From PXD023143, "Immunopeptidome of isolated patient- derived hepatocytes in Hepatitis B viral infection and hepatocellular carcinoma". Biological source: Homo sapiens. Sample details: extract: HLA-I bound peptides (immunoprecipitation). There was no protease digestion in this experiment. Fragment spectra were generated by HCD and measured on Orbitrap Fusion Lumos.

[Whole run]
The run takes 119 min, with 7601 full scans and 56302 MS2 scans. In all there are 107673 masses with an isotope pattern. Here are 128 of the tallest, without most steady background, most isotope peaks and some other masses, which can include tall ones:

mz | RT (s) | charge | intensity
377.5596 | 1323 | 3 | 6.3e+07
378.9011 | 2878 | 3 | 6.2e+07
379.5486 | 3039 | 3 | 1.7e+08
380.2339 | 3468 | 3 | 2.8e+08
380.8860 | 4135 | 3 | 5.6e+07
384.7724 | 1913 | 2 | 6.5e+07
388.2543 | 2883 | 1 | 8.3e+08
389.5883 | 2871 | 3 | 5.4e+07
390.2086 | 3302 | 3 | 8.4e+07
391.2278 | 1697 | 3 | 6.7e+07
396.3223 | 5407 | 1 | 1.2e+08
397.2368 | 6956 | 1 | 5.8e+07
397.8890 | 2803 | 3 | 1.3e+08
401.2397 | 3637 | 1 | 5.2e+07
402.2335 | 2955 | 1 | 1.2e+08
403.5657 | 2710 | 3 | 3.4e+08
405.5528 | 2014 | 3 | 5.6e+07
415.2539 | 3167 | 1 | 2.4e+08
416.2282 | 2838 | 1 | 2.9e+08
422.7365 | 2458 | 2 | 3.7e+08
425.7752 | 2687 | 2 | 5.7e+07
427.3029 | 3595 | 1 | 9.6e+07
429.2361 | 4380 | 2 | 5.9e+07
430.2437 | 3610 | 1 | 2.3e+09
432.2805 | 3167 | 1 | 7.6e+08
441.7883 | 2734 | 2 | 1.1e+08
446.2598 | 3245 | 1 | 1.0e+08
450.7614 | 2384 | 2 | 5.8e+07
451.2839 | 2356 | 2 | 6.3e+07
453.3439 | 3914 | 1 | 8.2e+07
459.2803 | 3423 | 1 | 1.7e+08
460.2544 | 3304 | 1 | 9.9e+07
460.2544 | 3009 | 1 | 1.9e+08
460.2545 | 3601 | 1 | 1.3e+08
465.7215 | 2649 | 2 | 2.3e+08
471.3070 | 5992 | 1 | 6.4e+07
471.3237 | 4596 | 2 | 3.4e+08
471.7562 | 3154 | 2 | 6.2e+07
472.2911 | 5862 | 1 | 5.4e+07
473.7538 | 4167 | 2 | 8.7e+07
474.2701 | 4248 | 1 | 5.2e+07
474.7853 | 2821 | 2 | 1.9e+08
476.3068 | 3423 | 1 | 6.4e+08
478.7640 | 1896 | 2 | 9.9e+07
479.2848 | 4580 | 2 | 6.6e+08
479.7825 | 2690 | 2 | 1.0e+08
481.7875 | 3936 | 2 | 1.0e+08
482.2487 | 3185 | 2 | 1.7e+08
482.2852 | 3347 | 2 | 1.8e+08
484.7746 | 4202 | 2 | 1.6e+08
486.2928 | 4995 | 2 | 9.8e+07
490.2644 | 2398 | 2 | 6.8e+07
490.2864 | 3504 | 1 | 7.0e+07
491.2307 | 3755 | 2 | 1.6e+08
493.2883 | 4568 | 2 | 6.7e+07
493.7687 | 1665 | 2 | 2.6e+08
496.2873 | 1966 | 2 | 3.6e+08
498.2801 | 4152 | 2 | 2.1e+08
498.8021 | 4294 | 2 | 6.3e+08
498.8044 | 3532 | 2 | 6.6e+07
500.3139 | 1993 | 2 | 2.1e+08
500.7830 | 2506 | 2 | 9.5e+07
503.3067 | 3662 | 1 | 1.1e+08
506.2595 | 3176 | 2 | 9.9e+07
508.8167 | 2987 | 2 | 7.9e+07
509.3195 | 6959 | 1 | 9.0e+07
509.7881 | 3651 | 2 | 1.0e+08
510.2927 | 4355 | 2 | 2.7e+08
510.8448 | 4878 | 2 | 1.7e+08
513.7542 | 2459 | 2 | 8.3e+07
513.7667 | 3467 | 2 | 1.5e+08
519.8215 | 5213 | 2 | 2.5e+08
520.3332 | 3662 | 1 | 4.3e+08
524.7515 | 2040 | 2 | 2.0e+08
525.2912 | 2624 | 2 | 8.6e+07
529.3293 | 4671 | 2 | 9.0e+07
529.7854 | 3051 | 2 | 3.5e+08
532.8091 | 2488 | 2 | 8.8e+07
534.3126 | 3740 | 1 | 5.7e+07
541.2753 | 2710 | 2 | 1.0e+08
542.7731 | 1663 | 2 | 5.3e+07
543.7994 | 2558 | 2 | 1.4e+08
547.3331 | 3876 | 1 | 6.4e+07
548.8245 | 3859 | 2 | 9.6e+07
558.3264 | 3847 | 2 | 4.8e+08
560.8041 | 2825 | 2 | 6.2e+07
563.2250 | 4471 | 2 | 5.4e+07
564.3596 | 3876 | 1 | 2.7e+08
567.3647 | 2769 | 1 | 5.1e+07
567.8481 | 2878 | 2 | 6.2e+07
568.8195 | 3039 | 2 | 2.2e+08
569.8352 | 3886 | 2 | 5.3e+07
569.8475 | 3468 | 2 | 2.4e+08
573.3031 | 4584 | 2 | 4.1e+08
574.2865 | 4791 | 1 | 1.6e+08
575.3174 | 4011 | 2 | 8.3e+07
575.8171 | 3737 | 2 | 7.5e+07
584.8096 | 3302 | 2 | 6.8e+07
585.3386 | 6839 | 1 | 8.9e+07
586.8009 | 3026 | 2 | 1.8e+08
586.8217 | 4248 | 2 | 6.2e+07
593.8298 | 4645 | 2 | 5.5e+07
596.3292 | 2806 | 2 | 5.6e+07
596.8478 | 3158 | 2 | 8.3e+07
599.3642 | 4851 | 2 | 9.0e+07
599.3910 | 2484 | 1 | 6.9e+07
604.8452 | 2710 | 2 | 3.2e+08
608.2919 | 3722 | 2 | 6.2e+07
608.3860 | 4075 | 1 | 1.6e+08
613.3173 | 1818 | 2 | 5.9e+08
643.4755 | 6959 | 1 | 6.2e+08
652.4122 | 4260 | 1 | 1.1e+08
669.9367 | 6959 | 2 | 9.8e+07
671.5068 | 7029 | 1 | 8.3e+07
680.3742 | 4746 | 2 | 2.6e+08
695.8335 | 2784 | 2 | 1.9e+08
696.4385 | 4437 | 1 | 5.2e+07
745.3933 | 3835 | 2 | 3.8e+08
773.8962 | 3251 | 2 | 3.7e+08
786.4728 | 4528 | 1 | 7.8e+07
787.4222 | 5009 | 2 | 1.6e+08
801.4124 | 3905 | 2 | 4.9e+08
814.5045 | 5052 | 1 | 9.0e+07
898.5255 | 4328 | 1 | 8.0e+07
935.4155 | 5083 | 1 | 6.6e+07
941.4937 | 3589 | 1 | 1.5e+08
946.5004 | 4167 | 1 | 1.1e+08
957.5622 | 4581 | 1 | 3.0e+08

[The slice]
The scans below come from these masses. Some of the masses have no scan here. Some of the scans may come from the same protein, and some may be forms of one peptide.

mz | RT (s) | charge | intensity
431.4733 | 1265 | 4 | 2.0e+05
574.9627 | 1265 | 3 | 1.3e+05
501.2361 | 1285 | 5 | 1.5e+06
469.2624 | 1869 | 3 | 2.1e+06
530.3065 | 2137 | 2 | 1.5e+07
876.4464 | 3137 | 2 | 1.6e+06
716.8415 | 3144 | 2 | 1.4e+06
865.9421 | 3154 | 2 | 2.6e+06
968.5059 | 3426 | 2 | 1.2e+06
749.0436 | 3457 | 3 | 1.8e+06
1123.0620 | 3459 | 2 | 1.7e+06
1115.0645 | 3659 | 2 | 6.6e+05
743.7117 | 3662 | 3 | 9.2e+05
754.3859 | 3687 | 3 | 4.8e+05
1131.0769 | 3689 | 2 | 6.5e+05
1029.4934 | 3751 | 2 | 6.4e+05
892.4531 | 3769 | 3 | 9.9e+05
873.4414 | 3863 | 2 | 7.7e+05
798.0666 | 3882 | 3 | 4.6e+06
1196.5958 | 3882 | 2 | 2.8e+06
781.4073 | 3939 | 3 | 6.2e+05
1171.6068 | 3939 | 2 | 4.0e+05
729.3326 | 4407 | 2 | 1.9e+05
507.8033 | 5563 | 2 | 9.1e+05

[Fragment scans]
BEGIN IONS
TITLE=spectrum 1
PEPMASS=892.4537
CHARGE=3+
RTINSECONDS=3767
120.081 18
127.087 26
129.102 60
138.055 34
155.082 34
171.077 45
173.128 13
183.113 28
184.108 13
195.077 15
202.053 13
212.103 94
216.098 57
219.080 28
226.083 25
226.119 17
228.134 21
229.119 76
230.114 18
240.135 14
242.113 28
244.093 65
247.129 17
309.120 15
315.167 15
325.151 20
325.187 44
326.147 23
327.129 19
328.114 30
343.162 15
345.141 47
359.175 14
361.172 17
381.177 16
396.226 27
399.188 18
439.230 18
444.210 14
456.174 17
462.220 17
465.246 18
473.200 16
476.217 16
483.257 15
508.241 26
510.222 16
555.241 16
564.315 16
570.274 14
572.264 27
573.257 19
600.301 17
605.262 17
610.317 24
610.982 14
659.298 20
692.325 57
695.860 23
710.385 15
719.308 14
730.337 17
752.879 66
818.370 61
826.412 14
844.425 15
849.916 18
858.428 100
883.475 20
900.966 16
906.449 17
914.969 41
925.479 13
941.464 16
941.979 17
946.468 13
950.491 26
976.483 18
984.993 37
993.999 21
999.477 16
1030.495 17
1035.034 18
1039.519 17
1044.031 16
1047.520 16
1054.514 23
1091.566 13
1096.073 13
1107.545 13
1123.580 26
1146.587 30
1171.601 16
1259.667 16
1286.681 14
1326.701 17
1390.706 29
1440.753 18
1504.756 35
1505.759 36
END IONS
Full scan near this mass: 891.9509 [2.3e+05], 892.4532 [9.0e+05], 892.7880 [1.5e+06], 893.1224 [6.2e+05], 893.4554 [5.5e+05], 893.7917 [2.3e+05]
Putative peptide: AM[+15.9949]KEENVKTVLMNPNIASVQTNEV, probability 0.99
From: Carbamoyl-phosphate synthase [ammonia], mitochondrial (CPS1, P31327)
Matched peaks: 858.428 is b15(2+), 229.119 is y2-18, 752.879 is b13(2+), 818.370 is b7, 345.141 is int. TNE, 325.187 is int. PNI, 914.969 is b16(2+), 984.993 is b18-18(2+), 1505.759 is b13 isotope, 1504.756 is b13, 155.082 is b2-64, 1146.587 is b10, 1390.706 is b12, 219.080 is b2, 572.264 is y5-18, 396.226 is int. PNIA, 950.491 is b17(2+), 695.860 is b12(2+), 326.147 is int. NPN, 993.999 is b18(2+), 573.257 is y5-17, 327.129 is int. TNE-18, 439.230 is int. NPNI, 1035.034 is b19-17(2+), 1440.753 is b13-64, 849.916 is b15-17(2+), 247.129 is y2, 361.172 is y3, 906.449 is b16-17(2+), 605.262 is b5, 462.220 is y4, 941.979 is b17-17(2+), 1030.495 is b9-17, 1047.520 is b9, 1171.601 is y11, 1259.667 is b11, 476.217 is b4, 473.200 is int. QTNE, 343.162 is y3-18, 315.167 is int. SVQ, 483.257 is int. PNIAS, 359.175 is int. LMN, 719.308 is b6, 444.210 is y4-18, 1091.566 is y20-18(2+), 946.468 is b8

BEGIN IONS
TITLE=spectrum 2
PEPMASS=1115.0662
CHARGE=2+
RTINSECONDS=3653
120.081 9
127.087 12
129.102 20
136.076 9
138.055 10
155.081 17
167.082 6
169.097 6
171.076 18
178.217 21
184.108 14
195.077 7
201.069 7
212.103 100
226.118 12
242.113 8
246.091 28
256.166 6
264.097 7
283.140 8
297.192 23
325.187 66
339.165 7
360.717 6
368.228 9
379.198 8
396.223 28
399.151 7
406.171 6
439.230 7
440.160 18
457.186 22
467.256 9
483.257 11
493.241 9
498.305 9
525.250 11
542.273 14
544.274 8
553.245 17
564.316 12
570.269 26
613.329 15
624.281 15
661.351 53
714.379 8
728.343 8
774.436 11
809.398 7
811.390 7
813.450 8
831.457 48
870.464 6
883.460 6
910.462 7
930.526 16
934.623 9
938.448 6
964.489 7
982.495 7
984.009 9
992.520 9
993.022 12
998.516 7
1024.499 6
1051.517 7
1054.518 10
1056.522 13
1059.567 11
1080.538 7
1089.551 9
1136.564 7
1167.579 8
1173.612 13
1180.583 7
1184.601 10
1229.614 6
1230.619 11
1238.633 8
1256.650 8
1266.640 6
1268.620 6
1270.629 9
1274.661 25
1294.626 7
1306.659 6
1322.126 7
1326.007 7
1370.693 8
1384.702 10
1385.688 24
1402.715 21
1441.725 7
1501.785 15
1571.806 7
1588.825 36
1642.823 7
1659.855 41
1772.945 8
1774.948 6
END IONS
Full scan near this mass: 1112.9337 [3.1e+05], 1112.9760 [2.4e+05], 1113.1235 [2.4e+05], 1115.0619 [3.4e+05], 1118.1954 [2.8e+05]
Putative peptide: MNPNIASVQTNEVGLKQADTV, probability 0.99
From: Carbamoyl-phosphate synthase [ammonia], mitochondrial (CPS1, P31327)
Matched peaks: 212.103 is int. NP, 325.187 is int. PNI, 661.351 is y6, 831.457 is y8, 1659.855 is y16, 1588.825 is y15, 396.223 is int. PNIA, 246.091 is b2, 570.269 is b5, 1274.661 is y12, 1385.688 is y13-17, 457.186 is b4, 1402.715 is y13, 440.160 is b4-17, 553.245 is b5-17, 930.526 is y9, 1501.785 is y14, 624.281 is b6-17, 542.273 is a5, 184.108 is int. NP-28, 1173.612 is y11, 1056.522 is b10, 993.022 is y19(2+) isotope, 483.257 is int. PNIAS, 774.436 is y7, 1059.567 is y10, 1384.702 is y13-18, 992.520 is y19(2+), 984.009 is y19-17(2+), 813.450 is y8-18, 728.343 is b7, 1256.650 is y12-18, 1772.945 is y17, 1642.823 is y16-17, 809.398 is b8-18, 439.230 is int. NPNI, 938.448 is b9-17

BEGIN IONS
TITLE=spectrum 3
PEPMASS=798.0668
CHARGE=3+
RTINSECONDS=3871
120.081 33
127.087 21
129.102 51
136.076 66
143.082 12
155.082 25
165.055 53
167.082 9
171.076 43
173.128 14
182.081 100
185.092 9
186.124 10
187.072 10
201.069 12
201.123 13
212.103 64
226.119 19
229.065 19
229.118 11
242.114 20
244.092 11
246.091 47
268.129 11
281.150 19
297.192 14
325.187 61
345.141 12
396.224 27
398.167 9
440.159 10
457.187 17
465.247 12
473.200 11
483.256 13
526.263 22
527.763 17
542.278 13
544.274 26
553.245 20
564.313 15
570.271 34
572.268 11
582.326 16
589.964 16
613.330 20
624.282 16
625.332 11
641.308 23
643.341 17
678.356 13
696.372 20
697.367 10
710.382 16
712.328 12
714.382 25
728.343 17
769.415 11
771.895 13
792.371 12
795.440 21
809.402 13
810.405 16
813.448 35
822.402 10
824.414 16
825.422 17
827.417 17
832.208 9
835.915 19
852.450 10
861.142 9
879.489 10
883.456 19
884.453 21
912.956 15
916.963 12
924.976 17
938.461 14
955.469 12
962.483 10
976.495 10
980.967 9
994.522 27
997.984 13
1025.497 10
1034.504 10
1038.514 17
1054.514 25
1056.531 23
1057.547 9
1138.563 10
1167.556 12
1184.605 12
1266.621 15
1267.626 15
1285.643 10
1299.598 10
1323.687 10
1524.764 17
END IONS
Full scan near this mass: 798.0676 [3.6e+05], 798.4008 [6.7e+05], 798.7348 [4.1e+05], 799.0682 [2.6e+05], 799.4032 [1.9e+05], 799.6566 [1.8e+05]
Relative to scan 2, the neutral mass is about 163.06 Da heavier. Shared peaks include scan 2's b2, b4, b5 and b7. Shifted by that mass: that scan's y6 to 824.414 (y7 here), y8 to 994.522 (y9 here).
Putative peptide: MNPNIASVQTNEVGLKQADTVY, probability 0.99
From: Carbamoyl-phosphate synthase [ammonia], mitochondrial (CPS1, P31327)
Matched peaks: 182.081 is y1, 136.076 is Y immonium, 325.187 is int. PNI, 246.091 is b2, 570.271 is b5, 396.224 is int. PNIA, 994.522 is y9, 641.308 is b6, 553.245 is b5-17, 229.065 is b2-17, 281.150 is y2, 457.187 is b4, 728.343 is b7, 1038.514 is b10-18, 825.422 is y7 isotope, 827.417 is b8, 582.326 is int. PNIASV, 624.282 is b6-17, 824.414 is y7, 809.402 is b8-18, 483.256 is int. PNIAS, 542.278 is a5, 345.141 is int. TNE, 955.469 is b9, 473.200 is int. QTNE, 440.159 is b4-17, 1299.598 is b12

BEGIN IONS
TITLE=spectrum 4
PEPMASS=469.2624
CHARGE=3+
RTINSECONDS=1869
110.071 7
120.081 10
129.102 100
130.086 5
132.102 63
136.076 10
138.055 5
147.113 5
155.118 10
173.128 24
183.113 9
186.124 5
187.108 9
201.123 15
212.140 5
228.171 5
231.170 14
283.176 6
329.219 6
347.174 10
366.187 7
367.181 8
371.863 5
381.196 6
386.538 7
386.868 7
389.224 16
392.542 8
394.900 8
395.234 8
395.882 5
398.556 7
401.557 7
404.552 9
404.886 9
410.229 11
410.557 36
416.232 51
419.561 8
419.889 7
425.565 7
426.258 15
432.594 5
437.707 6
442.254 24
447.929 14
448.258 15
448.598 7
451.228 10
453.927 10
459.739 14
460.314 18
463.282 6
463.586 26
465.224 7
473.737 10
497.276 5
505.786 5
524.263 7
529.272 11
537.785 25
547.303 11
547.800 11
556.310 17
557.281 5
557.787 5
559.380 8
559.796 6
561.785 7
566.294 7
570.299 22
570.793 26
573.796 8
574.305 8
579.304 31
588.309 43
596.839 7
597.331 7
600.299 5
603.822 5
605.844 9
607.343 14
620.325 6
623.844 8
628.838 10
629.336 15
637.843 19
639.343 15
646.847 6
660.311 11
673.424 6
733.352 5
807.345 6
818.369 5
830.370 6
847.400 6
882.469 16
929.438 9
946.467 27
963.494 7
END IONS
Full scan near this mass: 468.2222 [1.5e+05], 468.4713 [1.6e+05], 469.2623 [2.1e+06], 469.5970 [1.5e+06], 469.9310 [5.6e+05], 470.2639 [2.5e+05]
Putative peptide: KAM[+15.9949]KEENVKTVL, probability 0.99
From: Carbamoyl-phosphate synthase [ammonia], mitochondrial (CPS1, P31327)
Matched peaks: 132.102 is y1, 588.309 is b10(2+), 579.304 is b10-18(2+), 946.467 is b8, 463.586 is precursor-17(3+), 537.785 is b9(2+), 637.843 is b11(2+), 460.314 is y4, 882.469 is b8-64, 639.343 is y11(2+), 629.336 is b11-18(2+) isotope, 231.170 is y2, 447.929 is precursor-64(3+), 607.343 is y11-64(2+), 529.272 is b9-17(2+), 628.838 is b11-18(2+), 347.174 is b3, 473.737 is b8(2+), 183.113 is b2-17, 929.438 is b8-17, 367.181 is b6(2+), 559.380 is y5, 465.224 is b8-17(2+), 673.424 is y6, 847.400 is b7, 329.219 is int. VKT, 830.370 is b7-17, 283.176 is b3-64, 733.352 is b6, 603.822 is y10(2+)

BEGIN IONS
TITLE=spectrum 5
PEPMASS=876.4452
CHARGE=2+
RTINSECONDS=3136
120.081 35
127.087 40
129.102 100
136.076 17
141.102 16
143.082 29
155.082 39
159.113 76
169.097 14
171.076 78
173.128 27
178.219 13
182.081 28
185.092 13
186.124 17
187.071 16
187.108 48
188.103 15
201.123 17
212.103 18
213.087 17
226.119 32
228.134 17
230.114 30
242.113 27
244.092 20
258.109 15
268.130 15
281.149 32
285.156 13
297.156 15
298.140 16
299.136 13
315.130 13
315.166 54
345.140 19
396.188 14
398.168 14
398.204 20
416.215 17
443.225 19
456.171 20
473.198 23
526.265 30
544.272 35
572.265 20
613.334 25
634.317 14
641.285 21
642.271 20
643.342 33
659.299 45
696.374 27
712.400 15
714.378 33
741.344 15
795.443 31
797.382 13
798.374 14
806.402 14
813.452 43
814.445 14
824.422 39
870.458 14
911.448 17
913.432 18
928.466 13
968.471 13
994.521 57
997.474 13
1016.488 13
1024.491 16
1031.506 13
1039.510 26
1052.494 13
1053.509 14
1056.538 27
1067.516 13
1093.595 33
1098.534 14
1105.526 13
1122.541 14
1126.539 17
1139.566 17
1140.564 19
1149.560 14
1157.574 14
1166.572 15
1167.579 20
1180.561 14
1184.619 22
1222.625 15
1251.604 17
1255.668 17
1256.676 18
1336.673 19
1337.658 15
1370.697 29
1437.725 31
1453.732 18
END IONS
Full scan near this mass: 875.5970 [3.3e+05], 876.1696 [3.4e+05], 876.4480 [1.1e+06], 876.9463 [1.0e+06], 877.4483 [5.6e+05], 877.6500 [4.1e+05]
Against scan 3, this peptide measures about 640.30 Da lighter. Recurring here: scan 3's y1, y2, y7 and y9. Moved by the same mass: that scan's b8 to 187.108 (b2 here), b9 to 315.166 (b3 here), b12 to 659.299 (b6 here).
Putative peptide: SVQTNEVGLKQADTVY, probability 0.99
From: Carbamoyl-phosphate synthase [ammonia], mitochondrial (CPS1, P31327)
Matched peaks: 159.113 is a2, 994.521 is y9, 315.166 is b3, 187.108 is b2, 659.299 is b6, 824.422 is y7, 1093.595 is y10, 281.149 is y2, 1437.725 is y13, 1370.697 is b13, 182.081 is y1, 473.198 is int. QTNE, 1184.619 is b11, 641.285 is b6-18, 398.204 is b4-18, 642.271 is b6-17, 1336.673 is y12, 443.225 is int. VQTN, 345.140 is int. TNE, 1453.732 is b14-18, 1256.676 is b12 isotope, 911.448 is b9-17, 136.076 is Y immonium, 1255.668 is b12, 416.215 is b4, 298.140 is b3-17, 1222.625 is y11, 741.344 is b7-17, 297.156 is b3-18, 806.402 is y7-18, 169.097 is b2-18, 798.374 is b8-17, 928.466 is b9, 797.382 is b8-18, 315.130 is int. QAD

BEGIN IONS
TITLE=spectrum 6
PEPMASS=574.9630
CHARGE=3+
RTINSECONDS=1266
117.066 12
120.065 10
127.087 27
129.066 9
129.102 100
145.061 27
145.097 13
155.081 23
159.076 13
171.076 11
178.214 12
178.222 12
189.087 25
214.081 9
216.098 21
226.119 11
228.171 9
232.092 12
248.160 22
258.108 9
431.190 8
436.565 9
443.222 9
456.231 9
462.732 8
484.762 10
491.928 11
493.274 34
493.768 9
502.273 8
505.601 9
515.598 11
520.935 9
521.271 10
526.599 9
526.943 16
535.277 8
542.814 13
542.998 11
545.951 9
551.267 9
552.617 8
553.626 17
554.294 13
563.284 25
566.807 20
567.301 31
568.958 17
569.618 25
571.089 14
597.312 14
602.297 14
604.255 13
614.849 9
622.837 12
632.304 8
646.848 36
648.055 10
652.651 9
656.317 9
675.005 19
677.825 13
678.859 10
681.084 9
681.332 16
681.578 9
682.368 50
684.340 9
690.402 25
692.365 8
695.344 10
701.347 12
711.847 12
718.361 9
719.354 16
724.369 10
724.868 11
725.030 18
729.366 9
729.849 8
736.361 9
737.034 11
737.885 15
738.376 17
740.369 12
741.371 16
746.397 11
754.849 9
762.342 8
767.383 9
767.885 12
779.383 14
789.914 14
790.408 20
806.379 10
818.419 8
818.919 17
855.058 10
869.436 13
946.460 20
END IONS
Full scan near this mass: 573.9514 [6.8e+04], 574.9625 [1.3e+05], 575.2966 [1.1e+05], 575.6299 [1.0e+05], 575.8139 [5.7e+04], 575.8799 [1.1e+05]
Putative peptide: SGSQAVKAM[+15.9949]KEENVKT, probability 0.99
From: Carbamoyl-phosphate synthase [ammonia], mitochondrial (CPS1, P31327)
Matched peaks: 682.368 is y12(2+), 646.848 is y11(2+), 145.061 is b2, 248.160 is y2, 790.408 is y14(2+) isotope, 553.626 is precursor-64(3+), 568.958 is precursor-18(3+), 719.354 is y6, 526.943 is y14(3+), 737.885 is y13-17(2+), 789.914 is y14(2+), 597.312 is y10(2+), 117.066 is a2, 701.347 is y6-18, 232.092 is b3, 746.397 is y13(2+), 120.065 is y1, 729.366 is b14-18(2+), 214.081 is b3-18, 545.951 is y15(3+), 614.849 is y11-64(2+), 431.190 is b5, 818.419 is y15(2+), 729.849 is b14-17(2+)

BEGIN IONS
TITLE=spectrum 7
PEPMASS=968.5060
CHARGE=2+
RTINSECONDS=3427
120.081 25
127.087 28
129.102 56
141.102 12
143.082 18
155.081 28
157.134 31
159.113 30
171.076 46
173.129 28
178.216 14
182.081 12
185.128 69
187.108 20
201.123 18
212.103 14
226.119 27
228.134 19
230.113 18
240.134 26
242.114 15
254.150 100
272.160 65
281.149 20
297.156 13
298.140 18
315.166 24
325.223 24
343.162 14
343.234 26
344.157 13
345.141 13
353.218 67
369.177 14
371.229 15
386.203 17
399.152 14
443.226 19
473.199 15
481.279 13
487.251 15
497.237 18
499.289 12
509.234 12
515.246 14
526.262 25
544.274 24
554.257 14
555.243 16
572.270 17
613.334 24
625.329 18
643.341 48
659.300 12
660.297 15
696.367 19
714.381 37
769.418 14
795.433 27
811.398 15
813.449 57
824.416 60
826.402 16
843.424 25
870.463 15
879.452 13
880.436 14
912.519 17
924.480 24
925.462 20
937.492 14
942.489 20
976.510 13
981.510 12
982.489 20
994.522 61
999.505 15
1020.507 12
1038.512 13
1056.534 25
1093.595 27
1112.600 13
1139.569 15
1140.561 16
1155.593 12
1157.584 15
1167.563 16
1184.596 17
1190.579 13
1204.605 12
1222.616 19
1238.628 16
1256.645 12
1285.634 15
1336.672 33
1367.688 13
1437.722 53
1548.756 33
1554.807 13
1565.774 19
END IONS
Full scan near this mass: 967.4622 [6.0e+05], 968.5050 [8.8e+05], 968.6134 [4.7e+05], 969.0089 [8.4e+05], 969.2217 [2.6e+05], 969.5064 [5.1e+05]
Relative to scan 5, the neutral mass is about 184.12 Da heavier. The peaks in common include scan 5's y1, y2, y7, y9, y10, y11, y12 and y13. Moved by the same mass: that scan's b2 to 371.229 (b4 here), b3 to 499.289 (b5 here), b6 to 843.424 (b8 here), b9 to 1112.600 (b11 here), b13 to 1554.807 (b15 here).
Putative peptide: IASVQTNEVGLKQADTVY, probability 0.99
From: Carbamoyl-phosphate synthase [ammonia], mitochondrial (CPS1, P31327)
Matched peaks: 254.150 is b3-18, 185.128 is b2, 353.218 is b4-18, 272.160 is b3, 994.522 is y9, 824.416 is y7, 1437.722 is y13, 714.381 is b7, 1548.756 is y14-17, 1336.672 is y12, 157.134 is a2, 159.113 is int. SV-28, 173.129 is int. TV-28, 1093.595 is y10, 343.234 is a4, 843.424 is b8, 315.166 is int. SVQ, 924.480 is b9-18, 982.489 is b10-17, 942.489 is b9, 187.108 is int. SV, 281.149 is y2, 925.462 is b9-17, 1222.616 is y11, 696.367 is b7-18, 1565.774 is y14, 228.134 is int. VQ, 443.226 is int. VQTN, 230.113 is int. QT, 201.123 is int. TV, 386.203 is int. ASVQ, 826.402 is b8-17, 473.199 is int. QTNE, 371.229 is b4, 999.505 is b10, 937.492 is y8, 212.103 is int. QT-18, 343.162 is int. NEV, 345.141 is int. TNE, 1554.807 is b15, 297.156 is int. SVQ-18, 1112.600 is b11, 344.157 is int. QTN, 481.279 is b5-18, 976.510 is y9-18, 182.081 is y1, 981.510 is b10-18, 1204.605 is y11-18, 499.289 is b5

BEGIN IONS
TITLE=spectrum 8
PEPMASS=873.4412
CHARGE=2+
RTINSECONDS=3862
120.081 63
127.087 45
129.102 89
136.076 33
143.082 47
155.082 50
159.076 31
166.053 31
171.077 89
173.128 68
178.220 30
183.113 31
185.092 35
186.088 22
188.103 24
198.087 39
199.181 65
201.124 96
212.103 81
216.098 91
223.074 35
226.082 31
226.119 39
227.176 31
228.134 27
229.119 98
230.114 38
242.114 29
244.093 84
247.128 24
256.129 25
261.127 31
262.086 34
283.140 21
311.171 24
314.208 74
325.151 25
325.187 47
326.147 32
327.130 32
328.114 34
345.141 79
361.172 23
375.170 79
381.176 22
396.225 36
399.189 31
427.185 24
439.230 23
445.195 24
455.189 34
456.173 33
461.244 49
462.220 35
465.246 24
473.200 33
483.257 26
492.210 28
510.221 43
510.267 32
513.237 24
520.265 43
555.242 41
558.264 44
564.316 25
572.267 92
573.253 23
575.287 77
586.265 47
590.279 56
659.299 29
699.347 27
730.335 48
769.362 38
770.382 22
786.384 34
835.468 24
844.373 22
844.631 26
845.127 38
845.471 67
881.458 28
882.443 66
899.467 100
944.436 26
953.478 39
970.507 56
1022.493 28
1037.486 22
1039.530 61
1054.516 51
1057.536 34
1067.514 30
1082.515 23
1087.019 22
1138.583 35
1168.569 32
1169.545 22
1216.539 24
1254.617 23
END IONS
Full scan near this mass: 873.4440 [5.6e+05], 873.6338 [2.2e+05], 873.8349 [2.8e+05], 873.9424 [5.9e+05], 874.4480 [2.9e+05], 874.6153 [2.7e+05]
Compared with scan 1, the neutral mass is about 929.47 Da lighter. Recurring here: scan 1's y2, y3 and y4. Shifted by that mass: scan 1's b12 to 461.244 (b4 here), b13 to 575.287 (b5 here).
Putative peptide: TVLM[+15.9949]NPNIASVQTNEV, probability 0.99
From: Carbamoyl-phosphate synthase [ammonia], mitochondrial (CPS1, P31327)
Matched peaks: 899.467 is b8, 229.119 is y2-18, 201.124 is b2, 572.267 is y5-18, 345.141 is int. TNE, 375.170 is int. LM[+15.9949]N, 575.287 is b5, 314.208 is b3, 173.128 is a2, 882.443 is b8-17, 1039.530 is b10-18, 970.507 is b9, 590.279 is y5, 461.244 is b4, 325.187 is int. PNI, 558.264 is b5-17, 953.478 is b9-17, 769.362 is b7-17, 396.225 is int. PNIA, 462.220 is y4, 786.384 is b7, 1057.536 is b10, 473.200 is int. QTNE, 326.147 is int. NPN, 327.130 is int. TNE-18, 183.113 is b2-18, 881.458 is b8-18, 483.257 is int. PNIAS, 247.128 is y2, 835.468 is b8-64, 445.195 is y4-17, 573.253 is y5-17, 361.172 is y3, 439.230 is int. NPNI

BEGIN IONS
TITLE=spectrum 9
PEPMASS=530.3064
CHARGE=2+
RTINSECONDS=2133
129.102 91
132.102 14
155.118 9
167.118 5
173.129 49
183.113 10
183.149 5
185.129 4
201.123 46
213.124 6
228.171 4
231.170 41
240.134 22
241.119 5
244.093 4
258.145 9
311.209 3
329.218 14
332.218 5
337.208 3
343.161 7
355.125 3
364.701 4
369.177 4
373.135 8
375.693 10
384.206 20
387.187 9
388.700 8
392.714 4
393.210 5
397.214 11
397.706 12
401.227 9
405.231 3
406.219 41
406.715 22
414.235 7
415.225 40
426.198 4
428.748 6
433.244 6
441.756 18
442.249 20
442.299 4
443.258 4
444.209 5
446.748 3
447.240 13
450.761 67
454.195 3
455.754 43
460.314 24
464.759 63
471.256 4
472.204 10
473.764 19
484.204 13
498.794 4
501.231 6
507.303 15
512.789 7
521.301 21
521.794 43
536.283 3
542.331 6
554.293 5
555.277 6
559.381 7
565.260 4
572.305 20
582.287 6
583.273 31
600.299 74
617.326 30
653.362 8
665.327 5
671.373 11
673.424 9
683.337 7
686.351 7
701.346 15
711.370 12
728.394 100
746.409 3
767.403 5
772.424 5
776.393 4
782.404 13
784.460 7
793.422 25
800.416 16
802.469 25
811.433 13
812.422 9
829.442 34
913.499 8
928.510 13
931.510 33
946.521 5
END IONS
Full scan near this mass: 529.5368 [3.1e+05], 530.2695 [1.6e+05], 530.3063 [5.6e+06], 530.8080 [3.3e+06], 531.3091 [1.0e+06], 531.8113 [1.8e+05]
Compared with scan 4, the neutral mass is about 346.17 Da lighter. Shared peaks include scan 4's y1, y2, y4, y5 and y6. Shifted by that mass, divided by the ion's charge: that scan's b6 to 387.187 (b3 here), b7 to 501.231 (b4 here), b8 to 600.299 (b5 here), b9(2+) to 364.701 (b6(2+) here), b10(2+) to 415.225 (b7(2+) here).
Putative peptide: KEENVKTVL, probability 0.99
From: Carbamoyl-phosphate synthase [ammonia], mitochondrial (CPS1, P31327)
Matched peaks: 728.394 is b6, 600.299 is b5, 464.759 is b8(2+), 173.129 is int. TV-28, 201.123 is int. TV, 521.794 is precursor-17(2+), 455.754 is b8-18(2+), 231.170 is y2, 406.219 is b7-18(2+), 415.225 is b7(2+), 829.442 is b7, 931.510 is y8, 583.273 is b5-17, 802.469 is y7, 460.314 is y4, 240.134 is b2-18, 406.715 is b7-17(2+), 521.301 is precursor-18(2+), 572.305 is a5, 132.102 is y1, 329.218 is int. VKT, 928.510 is b8, 484.204 is b4-17, 811.433 is b7-18, 711.370 is b6-17, 183.113 is int. TV-18, 472.204 is int. EENV, 812.422 is b7-17, 387.187 is b3, 258.145 is b2, 673.424 is y6, 913.499 is y8-18, 373.135 is int. EEN, 343.161 is int. ENV, 559.381 is y5, 784.460 is y7-18, 501.231 is b4, 582.287 is b5-18, 241.119 is b2-17, 332.218 is y3, 364.701 is b6(2+), 471.256 is int. ENVK, 442.299 is y4-18, 228.171 is int. VK, 244.093 is int. EN, 369.177 is b3-18, 443.258 is int. NVKT, 355.125 is int. EEN-18, 311.209 is int. VKT-18

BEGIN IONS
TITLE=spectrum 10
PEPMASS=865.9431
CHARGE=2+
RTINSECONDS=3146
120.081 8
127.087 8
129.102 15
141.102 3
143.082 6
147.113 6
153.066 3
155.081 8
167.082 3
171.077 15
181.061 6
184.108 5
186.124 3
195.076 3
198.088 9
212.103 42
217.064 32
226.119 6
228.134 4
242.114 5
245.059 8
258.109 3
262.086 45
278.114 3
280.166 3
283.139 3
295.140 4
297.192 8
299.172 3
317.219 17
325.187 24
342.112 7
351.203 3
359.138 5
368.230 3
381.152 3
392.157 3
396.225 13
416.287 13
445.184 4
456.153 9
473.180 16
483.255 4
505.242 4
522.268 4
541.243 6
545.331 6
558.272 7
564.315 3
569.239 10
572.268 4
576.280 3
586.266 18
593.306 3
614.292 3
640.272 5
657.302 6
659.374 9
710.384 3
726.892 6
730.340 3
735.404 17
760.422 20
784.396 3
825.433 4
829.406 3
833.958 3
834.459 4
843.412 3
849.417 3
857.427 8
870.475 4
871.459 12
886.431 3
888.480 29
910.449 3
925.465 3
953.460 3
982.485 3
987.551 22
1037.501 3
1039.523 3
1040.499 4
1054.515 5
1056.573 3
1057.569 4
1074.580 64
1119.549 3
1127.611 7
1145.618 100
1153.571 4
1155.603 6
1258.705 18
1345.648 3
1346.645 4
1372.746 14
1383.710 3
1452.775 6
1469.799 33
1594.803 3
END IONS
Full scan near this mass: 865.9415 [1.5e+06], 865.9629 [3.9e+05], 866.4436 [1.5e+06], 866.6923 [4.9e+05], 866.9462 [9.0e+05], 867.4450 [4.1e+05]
Putative peptide: M[+15.9949]NPNIASVQTNEVGLK, probability 0.99
From: Carbamoyl-phosphate synthase [ammonia], mitochondrial (CPS1, P31327)
Matched peaks: 1145.618 is y11, 1074.580 is y10, 262.086 is b2, 212.103 is int. NP, 1469.799 is y14, 888.480 is y8, 325.187 is int. PNI, 987.551 is y9, 760.422 is y7, 586.266 is b5, 1258.705 is y12, 317.219 is y3, 735.404 is y14(2+), 473.180 is b4, 129.102 is y1-18, 1372.746 is y13, 416.287 is y4, 396.225 is int. PNIA, 871.459 is y8-17, 569.239 is b5-17, 659.374 is y6, 198.088 is b2-64, 456.153 is b4-17, 857.427 is precursor-17(2+), 245.059 is b2-17, 558.272 is a5, 342.112 is b3-17, 1127.611 is y11-18, 657.302 is b6, 726.892 is y14-17(2+), 545.331 is y5, 1452.775 is y14-17, 147.113 is y1, 359.138 is b3, 640.272 is b6-17, 184.108 is int. NP-28, 522.268 is b5-64, 870.475 is y8-18, 228.134 is int. NI, 445.184 is a4, 295.140 is b3-64, 483.255 is int. PNIAS, 1056.573 is y10-18, 299.172 is int. NIA, 593.306 is b6-64, 843.412 is b8, 953.460 is b9-18

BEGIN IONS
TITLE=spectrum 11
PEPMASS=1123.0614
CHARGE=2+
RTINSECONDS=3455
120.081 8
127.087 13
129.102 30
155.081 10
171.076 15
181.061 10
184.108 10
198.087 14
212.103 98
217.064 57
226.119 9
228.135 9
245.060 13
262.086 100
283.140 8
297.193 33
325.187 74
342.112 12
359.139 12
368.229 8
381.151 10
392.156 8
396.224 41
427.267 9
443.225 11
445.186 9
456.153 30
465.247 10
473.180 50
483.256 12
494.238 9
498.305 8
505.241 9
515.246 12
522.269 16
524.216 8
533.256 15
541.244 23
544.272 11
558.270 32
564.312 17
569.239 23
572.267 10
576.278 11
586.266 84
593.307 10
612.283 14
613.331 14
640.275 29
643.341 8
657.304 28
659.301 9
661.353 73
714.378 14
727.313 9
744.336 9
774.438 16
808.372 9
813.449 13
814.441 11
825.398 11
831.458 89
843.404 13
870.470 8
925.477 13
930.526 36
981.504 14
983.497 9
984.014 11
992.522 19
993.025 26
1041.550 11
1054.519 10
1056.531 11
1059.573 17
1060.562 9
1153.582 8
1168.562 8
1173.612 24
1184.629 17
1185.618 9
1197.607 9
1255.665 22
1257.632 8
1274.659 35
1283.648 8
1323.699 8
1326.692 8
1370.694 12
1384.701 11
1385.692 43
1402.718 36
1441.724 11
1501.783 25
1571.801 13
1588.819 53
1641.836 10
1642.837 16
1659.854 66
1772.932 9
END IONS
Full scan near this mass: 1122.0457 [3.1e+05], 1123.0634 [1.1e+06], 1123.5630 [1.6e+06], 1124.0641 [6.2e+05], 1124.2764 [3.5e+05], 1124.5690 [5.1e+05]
Relative to scan 2, this peptide measures about 15.99 Da heavier. Shared peaks include that scan's y11, y12, y13, y14, y15, y16, y17 and y19(2+). Moved by the same mass: that scan's b2 to 262.086, b4 to 473.180, b5 to 586.266, b7 to 744.336.
Putative peptide: M[+15.9949]NPNIASVQTNEVGLKQADTV, probability 0.99
From: Carbamoyl-phosphate synthase [ammonia], mitochondrial (CPS1, P31327)
Matched peaks: 262.086 is b2, 212.103 is int. NP, 831.458 is y8, 586.266 is b5, 325.187 is int. PNI, 661.353 is y6, 1659.854 is y16, 1588.819 is y15, 473.180 is b4, 1385.692 is y13-17, 396.224 is int. PNIA, 1402.718 is y13, 930.526 is y9, 1274.659 is y12, 558.270 is a5, 456.153 is b4-17, 640.275 is b6-17, 657.304 is b6, 993.025 is y19(2+) isotope, 1501.783 is y14, 1173.612 is y11, 569.239 is b5-17, 992.522 is y19(2+), 1059.573 is y10, 522.269 is b5-64, 1642.837 is y16-17, 774.438 is y7, 533.256 is y5, 198.087 is b2-64, 1571.801 is y15-17, 843.404 is b8, 813.449 is y8-18, 245.060 is b2-17, 515.246 is y5-18, 342.112 is b3-17, 483.256 is int. PNIAS, 359.139 is b3, 984.014 is y19-17(2+), 1384.701 is y13-18, 443.225 is int. VQTN, 825.398 is b8-18, 1041.550 is y10-18, 184.108 is int. NP-28, 593.307 is b6-64, 1641.836 is y16-18, 1772.932 is y17, 744.336 is b7, 427.267 is int. GLKQ, 445.186 is a4, 228.135 is int. NI, 727.313 is b7-17, 643.341 is y6-18, 1257.632 is y12-17

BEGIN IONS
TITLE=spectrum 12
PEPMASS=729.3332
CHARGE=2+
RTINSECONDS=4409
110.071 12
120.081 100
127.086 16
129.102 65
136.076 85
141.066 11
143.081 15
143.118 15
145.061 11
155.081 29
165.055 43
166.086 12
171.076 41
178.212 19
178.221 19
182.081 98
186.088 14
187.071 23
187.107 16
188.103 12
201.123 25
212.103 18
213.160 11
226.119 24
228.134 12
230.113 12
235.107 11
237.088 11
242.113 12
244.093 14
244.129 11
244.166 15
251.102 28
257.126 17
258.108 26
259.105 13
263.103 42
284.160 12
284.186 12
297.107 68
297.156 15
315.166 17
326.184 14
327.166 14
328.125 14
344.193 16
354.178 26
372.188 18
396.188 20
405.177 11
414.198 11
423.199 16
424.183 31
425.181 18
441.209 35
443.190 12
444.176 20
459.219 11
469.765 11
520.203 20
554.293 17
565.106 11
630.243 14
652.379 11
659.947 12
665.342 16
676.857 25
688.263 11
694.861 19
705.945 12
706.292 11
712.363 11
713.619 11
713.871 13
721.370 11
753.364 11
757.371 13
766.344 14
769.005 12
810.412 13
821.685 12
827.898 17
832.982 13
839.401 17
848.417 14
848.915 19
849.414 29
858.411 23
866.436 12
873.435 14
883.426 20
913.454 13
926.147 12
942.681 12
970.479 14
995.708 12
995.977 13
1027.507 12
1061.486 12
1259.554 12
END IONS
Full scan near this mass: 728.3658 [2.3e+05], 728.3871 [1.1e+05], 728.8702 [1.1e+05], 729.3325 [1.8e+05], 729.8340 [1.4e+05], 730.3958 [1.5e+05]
Putative peptide: GSGGLSIGQAGEFDY, probability 0.99
From: Carbamoyl-phosphate synthase [ammonia], mitochondrial (CPS1, P31327) (or a close relative)
Matched peaks: 120.081 is F immonium, 182.081 is y1, 136.076 is Y immonium, 297.107 is y2, 441.209 is b6-18, 354.178 is b5-18, 258.108 is int. AGE, 444.176 is y3, 372.188 is b5, 315.166 is int. SGGL, 554.293 is b7-18, 257.126 is int. GQA, 344.193 is a5, 630.243 is y5, 810.412 is b10-18, 259.105 is b4, 1259.554 is b14-17, 228.134 is int. GGL, 459.219 is b6, 405.177 is int. AGEF, 145.061 is b2

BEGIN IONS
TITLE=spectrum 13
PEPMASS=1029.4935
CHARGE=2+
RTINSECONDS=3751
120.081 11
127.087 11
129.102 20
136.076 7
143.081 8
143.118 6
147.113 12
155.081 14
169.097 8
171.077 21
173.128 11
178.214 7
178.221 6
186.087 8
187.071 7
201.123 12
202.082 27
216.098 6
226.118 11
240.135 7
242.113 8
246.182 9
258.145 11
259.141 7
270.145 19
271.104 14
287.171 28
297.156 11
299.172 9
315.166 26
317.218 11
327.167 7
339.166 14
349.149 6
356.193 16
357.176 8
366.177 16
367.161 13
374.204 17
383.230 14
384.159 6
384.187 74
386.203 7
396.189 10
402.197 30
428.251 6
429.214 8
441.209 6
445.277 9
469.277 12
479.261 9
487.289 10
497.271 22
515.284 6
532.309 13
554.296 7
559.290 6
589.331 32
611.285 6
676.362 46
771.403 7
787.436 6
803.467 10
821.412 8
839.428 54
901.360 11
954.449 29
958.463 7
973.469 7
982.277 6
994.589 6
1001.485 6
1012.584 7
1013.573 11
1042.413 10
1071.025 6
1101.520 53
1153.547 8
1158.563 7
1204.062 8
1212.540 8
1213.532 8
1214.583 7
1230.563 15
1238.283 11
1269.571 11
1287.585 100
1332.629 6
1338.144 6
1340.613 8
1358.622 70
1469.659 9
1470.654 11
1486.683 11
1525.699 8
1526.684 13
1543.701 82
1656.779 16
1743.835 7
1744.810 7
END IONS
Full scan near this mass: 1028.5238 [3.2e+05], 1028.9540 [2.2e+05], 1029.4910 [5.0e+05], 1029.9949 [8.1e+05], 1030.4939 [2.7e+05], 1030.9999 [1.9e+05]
Putative peptide: SGGLSIGQAGEFDYSGSQAVK, probability 0.99
From: Carbamoyl-phosphate synthase [ammonia], mitochondrial (CPS1, P31327)
Matched peaks: 1287.585 is y12, 1543.701 is y15, 384.187 is b5-18, 1358.622 is y13, 839.428 is y8, 1101.520 is y10, 676.362 is y7, 589.331 is y6, 402.197 is b5, 954.449 is y9, 287.171 is a4, 202.082 is b3, 315.166 is b4, 497.271 is b6-18, 129.102 is y1-18, 374.204 is a5, 1656.779 is y16, 1230.563 is y11, 532.309 is y5, 1526.684 is b16, 147.113 is y1, 201.123 is int. LS, 173.128 is int. LS-28, 317.218 is y3, 1486.683 is y14, 258.145 is int. GLS, 297.156 is b4-18, 1470.654 is b15 isotope, 120.081 is F immonium, 1269.571 is y12-18, 487.289 is a6, 445.277 is y4, 299.172 is int. IGQ, 1469.659 is b15, 246.182 is y2, 1340.613 is y13-18, 1213.532 is y11-17, 1525.699 is y15-18, 186.087 is int. GQ, 821.412 is y8-18, 771.403 is b9, 240.135 is int. GLS-18, 136.076 is Y immonium, 187.071 is int. GE, 554.296 is b7-18, 386.203 is int. SIGQ, 216.098 is int. SQ, 428.251 is y4-17, 515.284 is b6

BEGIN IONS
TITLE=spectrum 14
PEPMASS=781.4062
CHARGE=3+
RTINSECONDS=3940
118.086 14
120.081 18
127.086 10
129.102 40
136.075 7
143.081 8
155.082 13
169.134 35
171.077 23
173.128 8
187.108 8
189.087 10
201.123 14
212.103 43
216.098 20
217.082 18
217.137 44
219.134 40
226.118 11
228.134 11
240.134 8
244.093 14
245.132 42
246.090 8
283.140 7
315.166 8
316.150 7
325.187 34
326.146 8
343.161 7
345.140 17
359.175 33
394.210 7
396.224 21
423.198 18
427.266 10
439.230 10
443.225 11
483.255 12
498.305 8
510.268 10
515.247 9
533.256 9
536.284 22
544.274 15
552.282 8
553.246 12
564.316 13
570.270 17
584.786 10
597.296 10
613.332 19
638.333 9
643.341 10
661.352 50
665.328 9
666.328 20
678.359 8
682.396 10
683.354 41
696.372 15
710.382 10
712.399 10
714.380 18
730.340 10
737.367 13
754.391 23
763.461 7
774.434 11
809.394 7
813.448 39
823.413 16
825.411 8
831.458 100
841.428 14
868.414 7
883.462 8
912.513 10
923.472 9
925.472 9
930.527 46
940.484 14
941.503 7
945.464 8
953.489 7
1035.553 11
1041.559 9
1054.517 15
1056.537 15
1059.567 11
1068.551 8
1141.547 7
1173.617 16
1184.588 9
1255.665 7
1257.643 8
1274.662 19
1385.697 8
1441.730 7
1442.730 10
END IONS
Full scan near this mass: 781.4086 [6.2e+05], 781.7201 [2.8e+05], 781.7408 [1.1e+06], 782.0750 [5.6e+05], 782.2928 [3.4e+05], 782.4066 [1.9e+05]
Against scan 2, this peptide measures about 113.08 Da heavier. Shared peaks include that scan's y6, y7, y8, y9, y10, y11 and y12. Shifted by that mass: scan 2's b2 to 359.175 (b3 here), b4 to 570.270 (b5 here), b5 to 683.354 (b6 here), b7 to 841.428 (b8 here).
Putative peptide: LMNPNIASVQTNEVGLKQADTV, probability 0.99
From: Carbamoyl-phosphate synthase [ammonia], mitochondrial (CPS1, P31327)
Matched peaks: 831.458 is y8, 661.352 is y6, 930.527 is y9, 217.137 is a2, 212.103 is int. NP, 245.132 is b2, 683.354 is b6, 219.134 is y2, 813.448 is y8-18, 325.187 is int. PNI, 359.175 is b3, 754.391 is b7, 396.224 is int. PNIA, 216.098 is int. TN, 666.328 is b6-17, 1274.662 is y12, 217.082 is int. DT, 570.270 is b5, 345.140 is int. TNE, 1173.617 is y11, 823.413 is b8-18, 118.086 is y1, 244.093 is int. NE, 940.484 is b9, 841.428 is b8, 201.123 is y2-18, 737.367 is b7-17, 483.255 is int. PNIAS, 553.246 is b5-17, 774.434 is y7, 443.225 is int. VQTN, 1059.567 is y10, 228.134 is int. NI, 189.087 is int. DT-28, 912.513 is y9-18, 439.230 is int. NPNI, 643.341 is y6-18, 427.266 is int. GLKQ, 923.472 is b9-17, 515.247 is y5-18, 1041.559 is y10-18, 533.256 is y5, 1068.551 is b10, 187.108 is int. SV, 1257.643 is y12-17, 1385.697 is y13-17, 326.146 is int. NPN, 315.166 is int. SVQ, 246.090 is int. MN, 343.161 is int. NEV, 316.150 is y3-18

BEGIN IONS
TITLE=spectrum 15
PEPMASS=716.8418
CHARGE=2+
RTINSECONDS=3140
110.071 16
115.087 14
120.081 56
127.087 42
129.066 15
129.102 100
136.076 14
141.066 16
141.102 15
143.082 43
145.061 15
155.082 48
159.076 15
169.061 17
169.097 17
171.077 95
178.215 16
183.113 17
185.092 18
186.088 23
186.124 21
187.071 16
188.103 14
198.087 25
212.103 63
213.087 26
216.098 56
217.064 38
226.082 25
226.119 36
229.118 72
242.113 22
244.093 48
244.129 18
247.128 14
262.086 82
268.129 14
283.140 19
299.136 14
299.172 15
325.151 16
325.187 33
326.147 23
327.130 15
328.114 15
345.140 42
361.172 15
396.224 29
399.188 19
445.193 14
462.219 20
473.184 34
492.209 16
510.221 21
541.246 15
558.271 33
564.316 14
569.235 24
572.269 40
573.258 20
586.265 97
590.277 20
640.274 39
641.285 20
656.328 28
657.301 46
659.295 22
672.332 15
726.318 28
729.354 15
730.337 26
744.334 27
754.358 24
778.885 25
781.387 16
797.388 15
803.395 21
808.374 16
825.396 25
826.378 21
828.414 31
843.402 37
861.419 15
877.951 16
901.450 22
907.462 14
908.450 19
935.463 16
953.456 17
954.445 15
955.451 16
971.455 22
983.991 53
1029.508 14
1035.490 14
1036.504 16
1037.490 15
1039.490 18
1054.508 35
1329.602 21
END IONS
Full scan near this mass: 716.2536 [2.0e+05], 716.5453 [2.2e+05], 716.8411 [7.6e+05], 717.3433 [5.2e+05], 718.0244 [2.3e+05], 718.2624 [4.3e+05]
Compared with scan 10, this peptide measures about 298.20 Da lighter. Shared peaks include that scan's b2, b4, b5, b6 and b8. Moved by the same mass: that scan's y5 to 247.128 (y2 here), y6 to 361.172 (y3 here), y7 to 462.219 (y4 here), y8 to 590.277 (y5 here).
Putative peptide: M[+15.9949]NPNIASVQTNEV, probability 0.99
From: Carbamoyl-phosphate synthase [ammonia], mitochondrial (CPS1, P31327)
Matched peaks: 586.265 is b5, 262.086 is b2, 229.118 is y2-18, 657.301 is b6, 345.140 is int. TNE, 572.269 is y5-18, 640.274 is b6-17, 843.402 is b8, 473.184 is b4, 558.271 is a5, 325.187 is int. PNI, 396.224 is int. PNIA, 726.318 is b7-18, 744.334 is b7, 198.087 is b2-64, 825.396 is b8-18, 569.235 is b5-17, 326.147 is int. NPN, 971.455 is b9, 826.378 is b8-17, 462.219 is y4, 590.277 is y5, 953.456 is b9-18, 327.130 is int. TNE-18, 361.172 is y3, 299.172 is int. NIA, 247.128 is y2, 445.193 is y4-17, 907.462 is b9-64

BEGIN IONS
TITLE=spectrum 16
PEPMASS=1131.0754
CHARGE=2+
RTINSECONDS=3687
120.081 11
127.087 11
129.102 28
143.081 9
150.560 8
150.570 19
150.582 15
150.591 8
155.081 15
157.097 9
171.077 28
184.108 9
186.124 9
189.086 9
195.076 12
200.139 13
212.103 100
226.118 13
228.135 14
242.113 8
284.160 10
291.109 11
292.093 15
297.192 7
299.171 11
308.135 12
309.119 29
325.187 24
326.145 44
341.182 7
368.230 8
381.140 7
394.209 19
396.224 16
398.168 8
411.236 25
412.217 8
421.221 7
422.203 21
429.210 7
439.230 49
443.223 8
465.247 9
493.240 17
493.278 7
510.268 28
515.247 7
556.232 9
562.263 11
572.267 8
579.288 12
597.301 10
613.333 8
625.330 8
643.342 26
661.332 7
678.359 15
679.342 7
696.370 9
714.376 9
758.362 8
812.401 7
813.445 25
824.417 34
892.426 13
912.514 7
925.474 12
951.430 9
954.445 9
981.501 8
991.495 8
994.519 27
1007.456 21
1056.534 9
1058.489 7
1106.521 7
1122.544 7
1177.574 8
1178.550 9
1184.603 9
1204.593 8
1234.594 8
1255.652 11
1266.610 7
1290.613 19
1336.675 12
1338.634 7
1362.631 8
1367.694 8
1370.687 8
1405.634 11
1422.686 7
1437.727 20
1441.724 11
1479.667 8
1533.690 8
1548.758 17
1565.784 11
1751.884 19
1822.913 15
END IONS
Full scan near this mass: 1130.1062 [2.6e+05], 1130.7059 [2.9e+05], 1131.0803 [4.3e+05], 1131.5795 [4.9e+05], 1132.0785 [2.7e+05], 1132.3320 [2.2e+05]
Relative to scan 3, this peptide measures about 131.04 Da lighter. Recurring here: that scan's y9. Shifted by that mass: scan 3's b4 to 326.145 (b3 here), b5 to 439.230 (b4 here), b6 to 510.268 (b5 here), b7 to 597.301 (b6 here), b8 to 696.370 (b7 here).
Putative peptide: NPNIASVQTNEVGLKQADTVY, probability 0.99
From: Carbamoyl-phosphate synthase [ammonia], mitochondrial (CPS1, P31327)
Matched peaks: 212.103 is b2, 439.230 is b4, 326.145 is b3, 824.417 is b8, 309.119 is b3-17, 510.268 is b5, 129.102 is int. VG-28, 994.519 is y9, 411.236 is a4, 325.187 is int. PNI, 422.203 is b4-17, 1437.727 is b14, 1751.884 is y16, 1548.758 is y14-17, 493.240 is b5-17, 396.224 is int. PNIA, 1822.913 is y17, 678.359 is b7-18, 228.135 is int. NI, 200.139 is int. NI-28, 579.288 is b6-18, 1336.675 is y12, 925.474 is b9, 195.076 is b2-17, 308.135 is b3-18, 1565.784 is y14, 299.171 is int. NIA, 597.301 is b6, 184.108 is a2, 696.370 is b7, 157.097 is int. VG, 443.223 is int. VQTN, 421.221 is b4-18, 679.342 is b7-17

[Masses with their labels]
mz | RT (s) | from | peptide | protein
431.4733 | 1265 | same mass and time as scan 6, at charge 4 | SGSQAVKAM[+15.9949]KEENVKT | CPS1
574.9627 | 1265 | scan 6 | SGSQAVKAM[+15.9949]KEENVKT | CPS1
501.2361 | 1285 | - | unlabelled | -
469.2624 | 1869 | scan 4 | KAM[+15.9949]KEENVKTVL | CPS1
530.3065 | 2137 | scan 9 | KEENVKTVL | CPS1
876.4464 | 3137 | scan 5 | SVQTNEVGLKQADTVY | CPS1
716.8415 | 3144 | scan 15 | M[+15.9949]NPNIASVQTNEV | CPS1
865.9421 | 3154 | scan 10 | M[+15.9949]NPNIASVQTNEVGLK | CPS1
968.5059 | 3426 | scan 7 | IASVQTNEVGLKQADTVY | CPS1
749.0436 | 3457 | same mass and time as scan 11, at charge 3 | M[+15.9949]NPNIASVQTNEVGLKQADTV | CPS1
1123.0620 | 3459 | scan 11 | M[+15.9949]NPNIASVQTNEVGLKQADTV | CPS1
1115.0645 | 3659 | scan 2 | MNPNIASVQTNEVGLKQADTV | CPS1
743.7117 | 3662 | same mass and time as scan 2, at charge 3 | MNPNIASVQTNEVGLKQADTV | CPS1
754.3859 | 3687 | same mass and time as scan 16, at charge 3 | NPNIASVQTNEVGLKQADTVY | CPS1
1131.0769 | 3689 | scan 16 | NPNIASVQTNEVGLKQADTVY | CPS1
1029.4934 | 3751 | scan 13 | SGGLSIGQAGEFDYSGSQAVK | CPS1
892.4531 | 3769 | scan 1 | AM[+15.9949]KEENVKTVLMNPNIASVQTNEV | CPS1
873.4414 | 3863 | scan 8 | TVLM[+15.9949]NPNIASVQTNEV | CPS1
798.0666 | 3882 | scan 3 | MNPNIASVQTNEVGLKQADTVY | CPS1
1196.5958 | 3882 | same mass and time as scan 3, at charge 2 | MNPNIASVQTNEVGLKQADTVY | CPS1
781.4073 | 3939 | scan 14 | LMNPNIASVQTNEVGLKQADTV | CPS1
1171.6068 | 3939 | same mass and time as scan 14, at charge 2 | LMNPNIASVQTNEVGLKQADTV | CPS1
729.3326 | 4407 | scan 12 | GSGGLSIGQAGEFDY | CPS1 (or a close relative)
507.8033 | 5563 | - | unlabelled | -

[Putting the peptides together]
- Scans 1, 2, 3, 4, 5, 6, 7, 8, 9, 10, 11, 12, 13, 14, 15 and 16: 15 peptides of Carbamoyl-phosphate synthase [ammonia], mitochondrial (CPS1, P31327). These scans cover residues 429-483 of its 1500 residues. 1 of the peptides could also come from a close relative.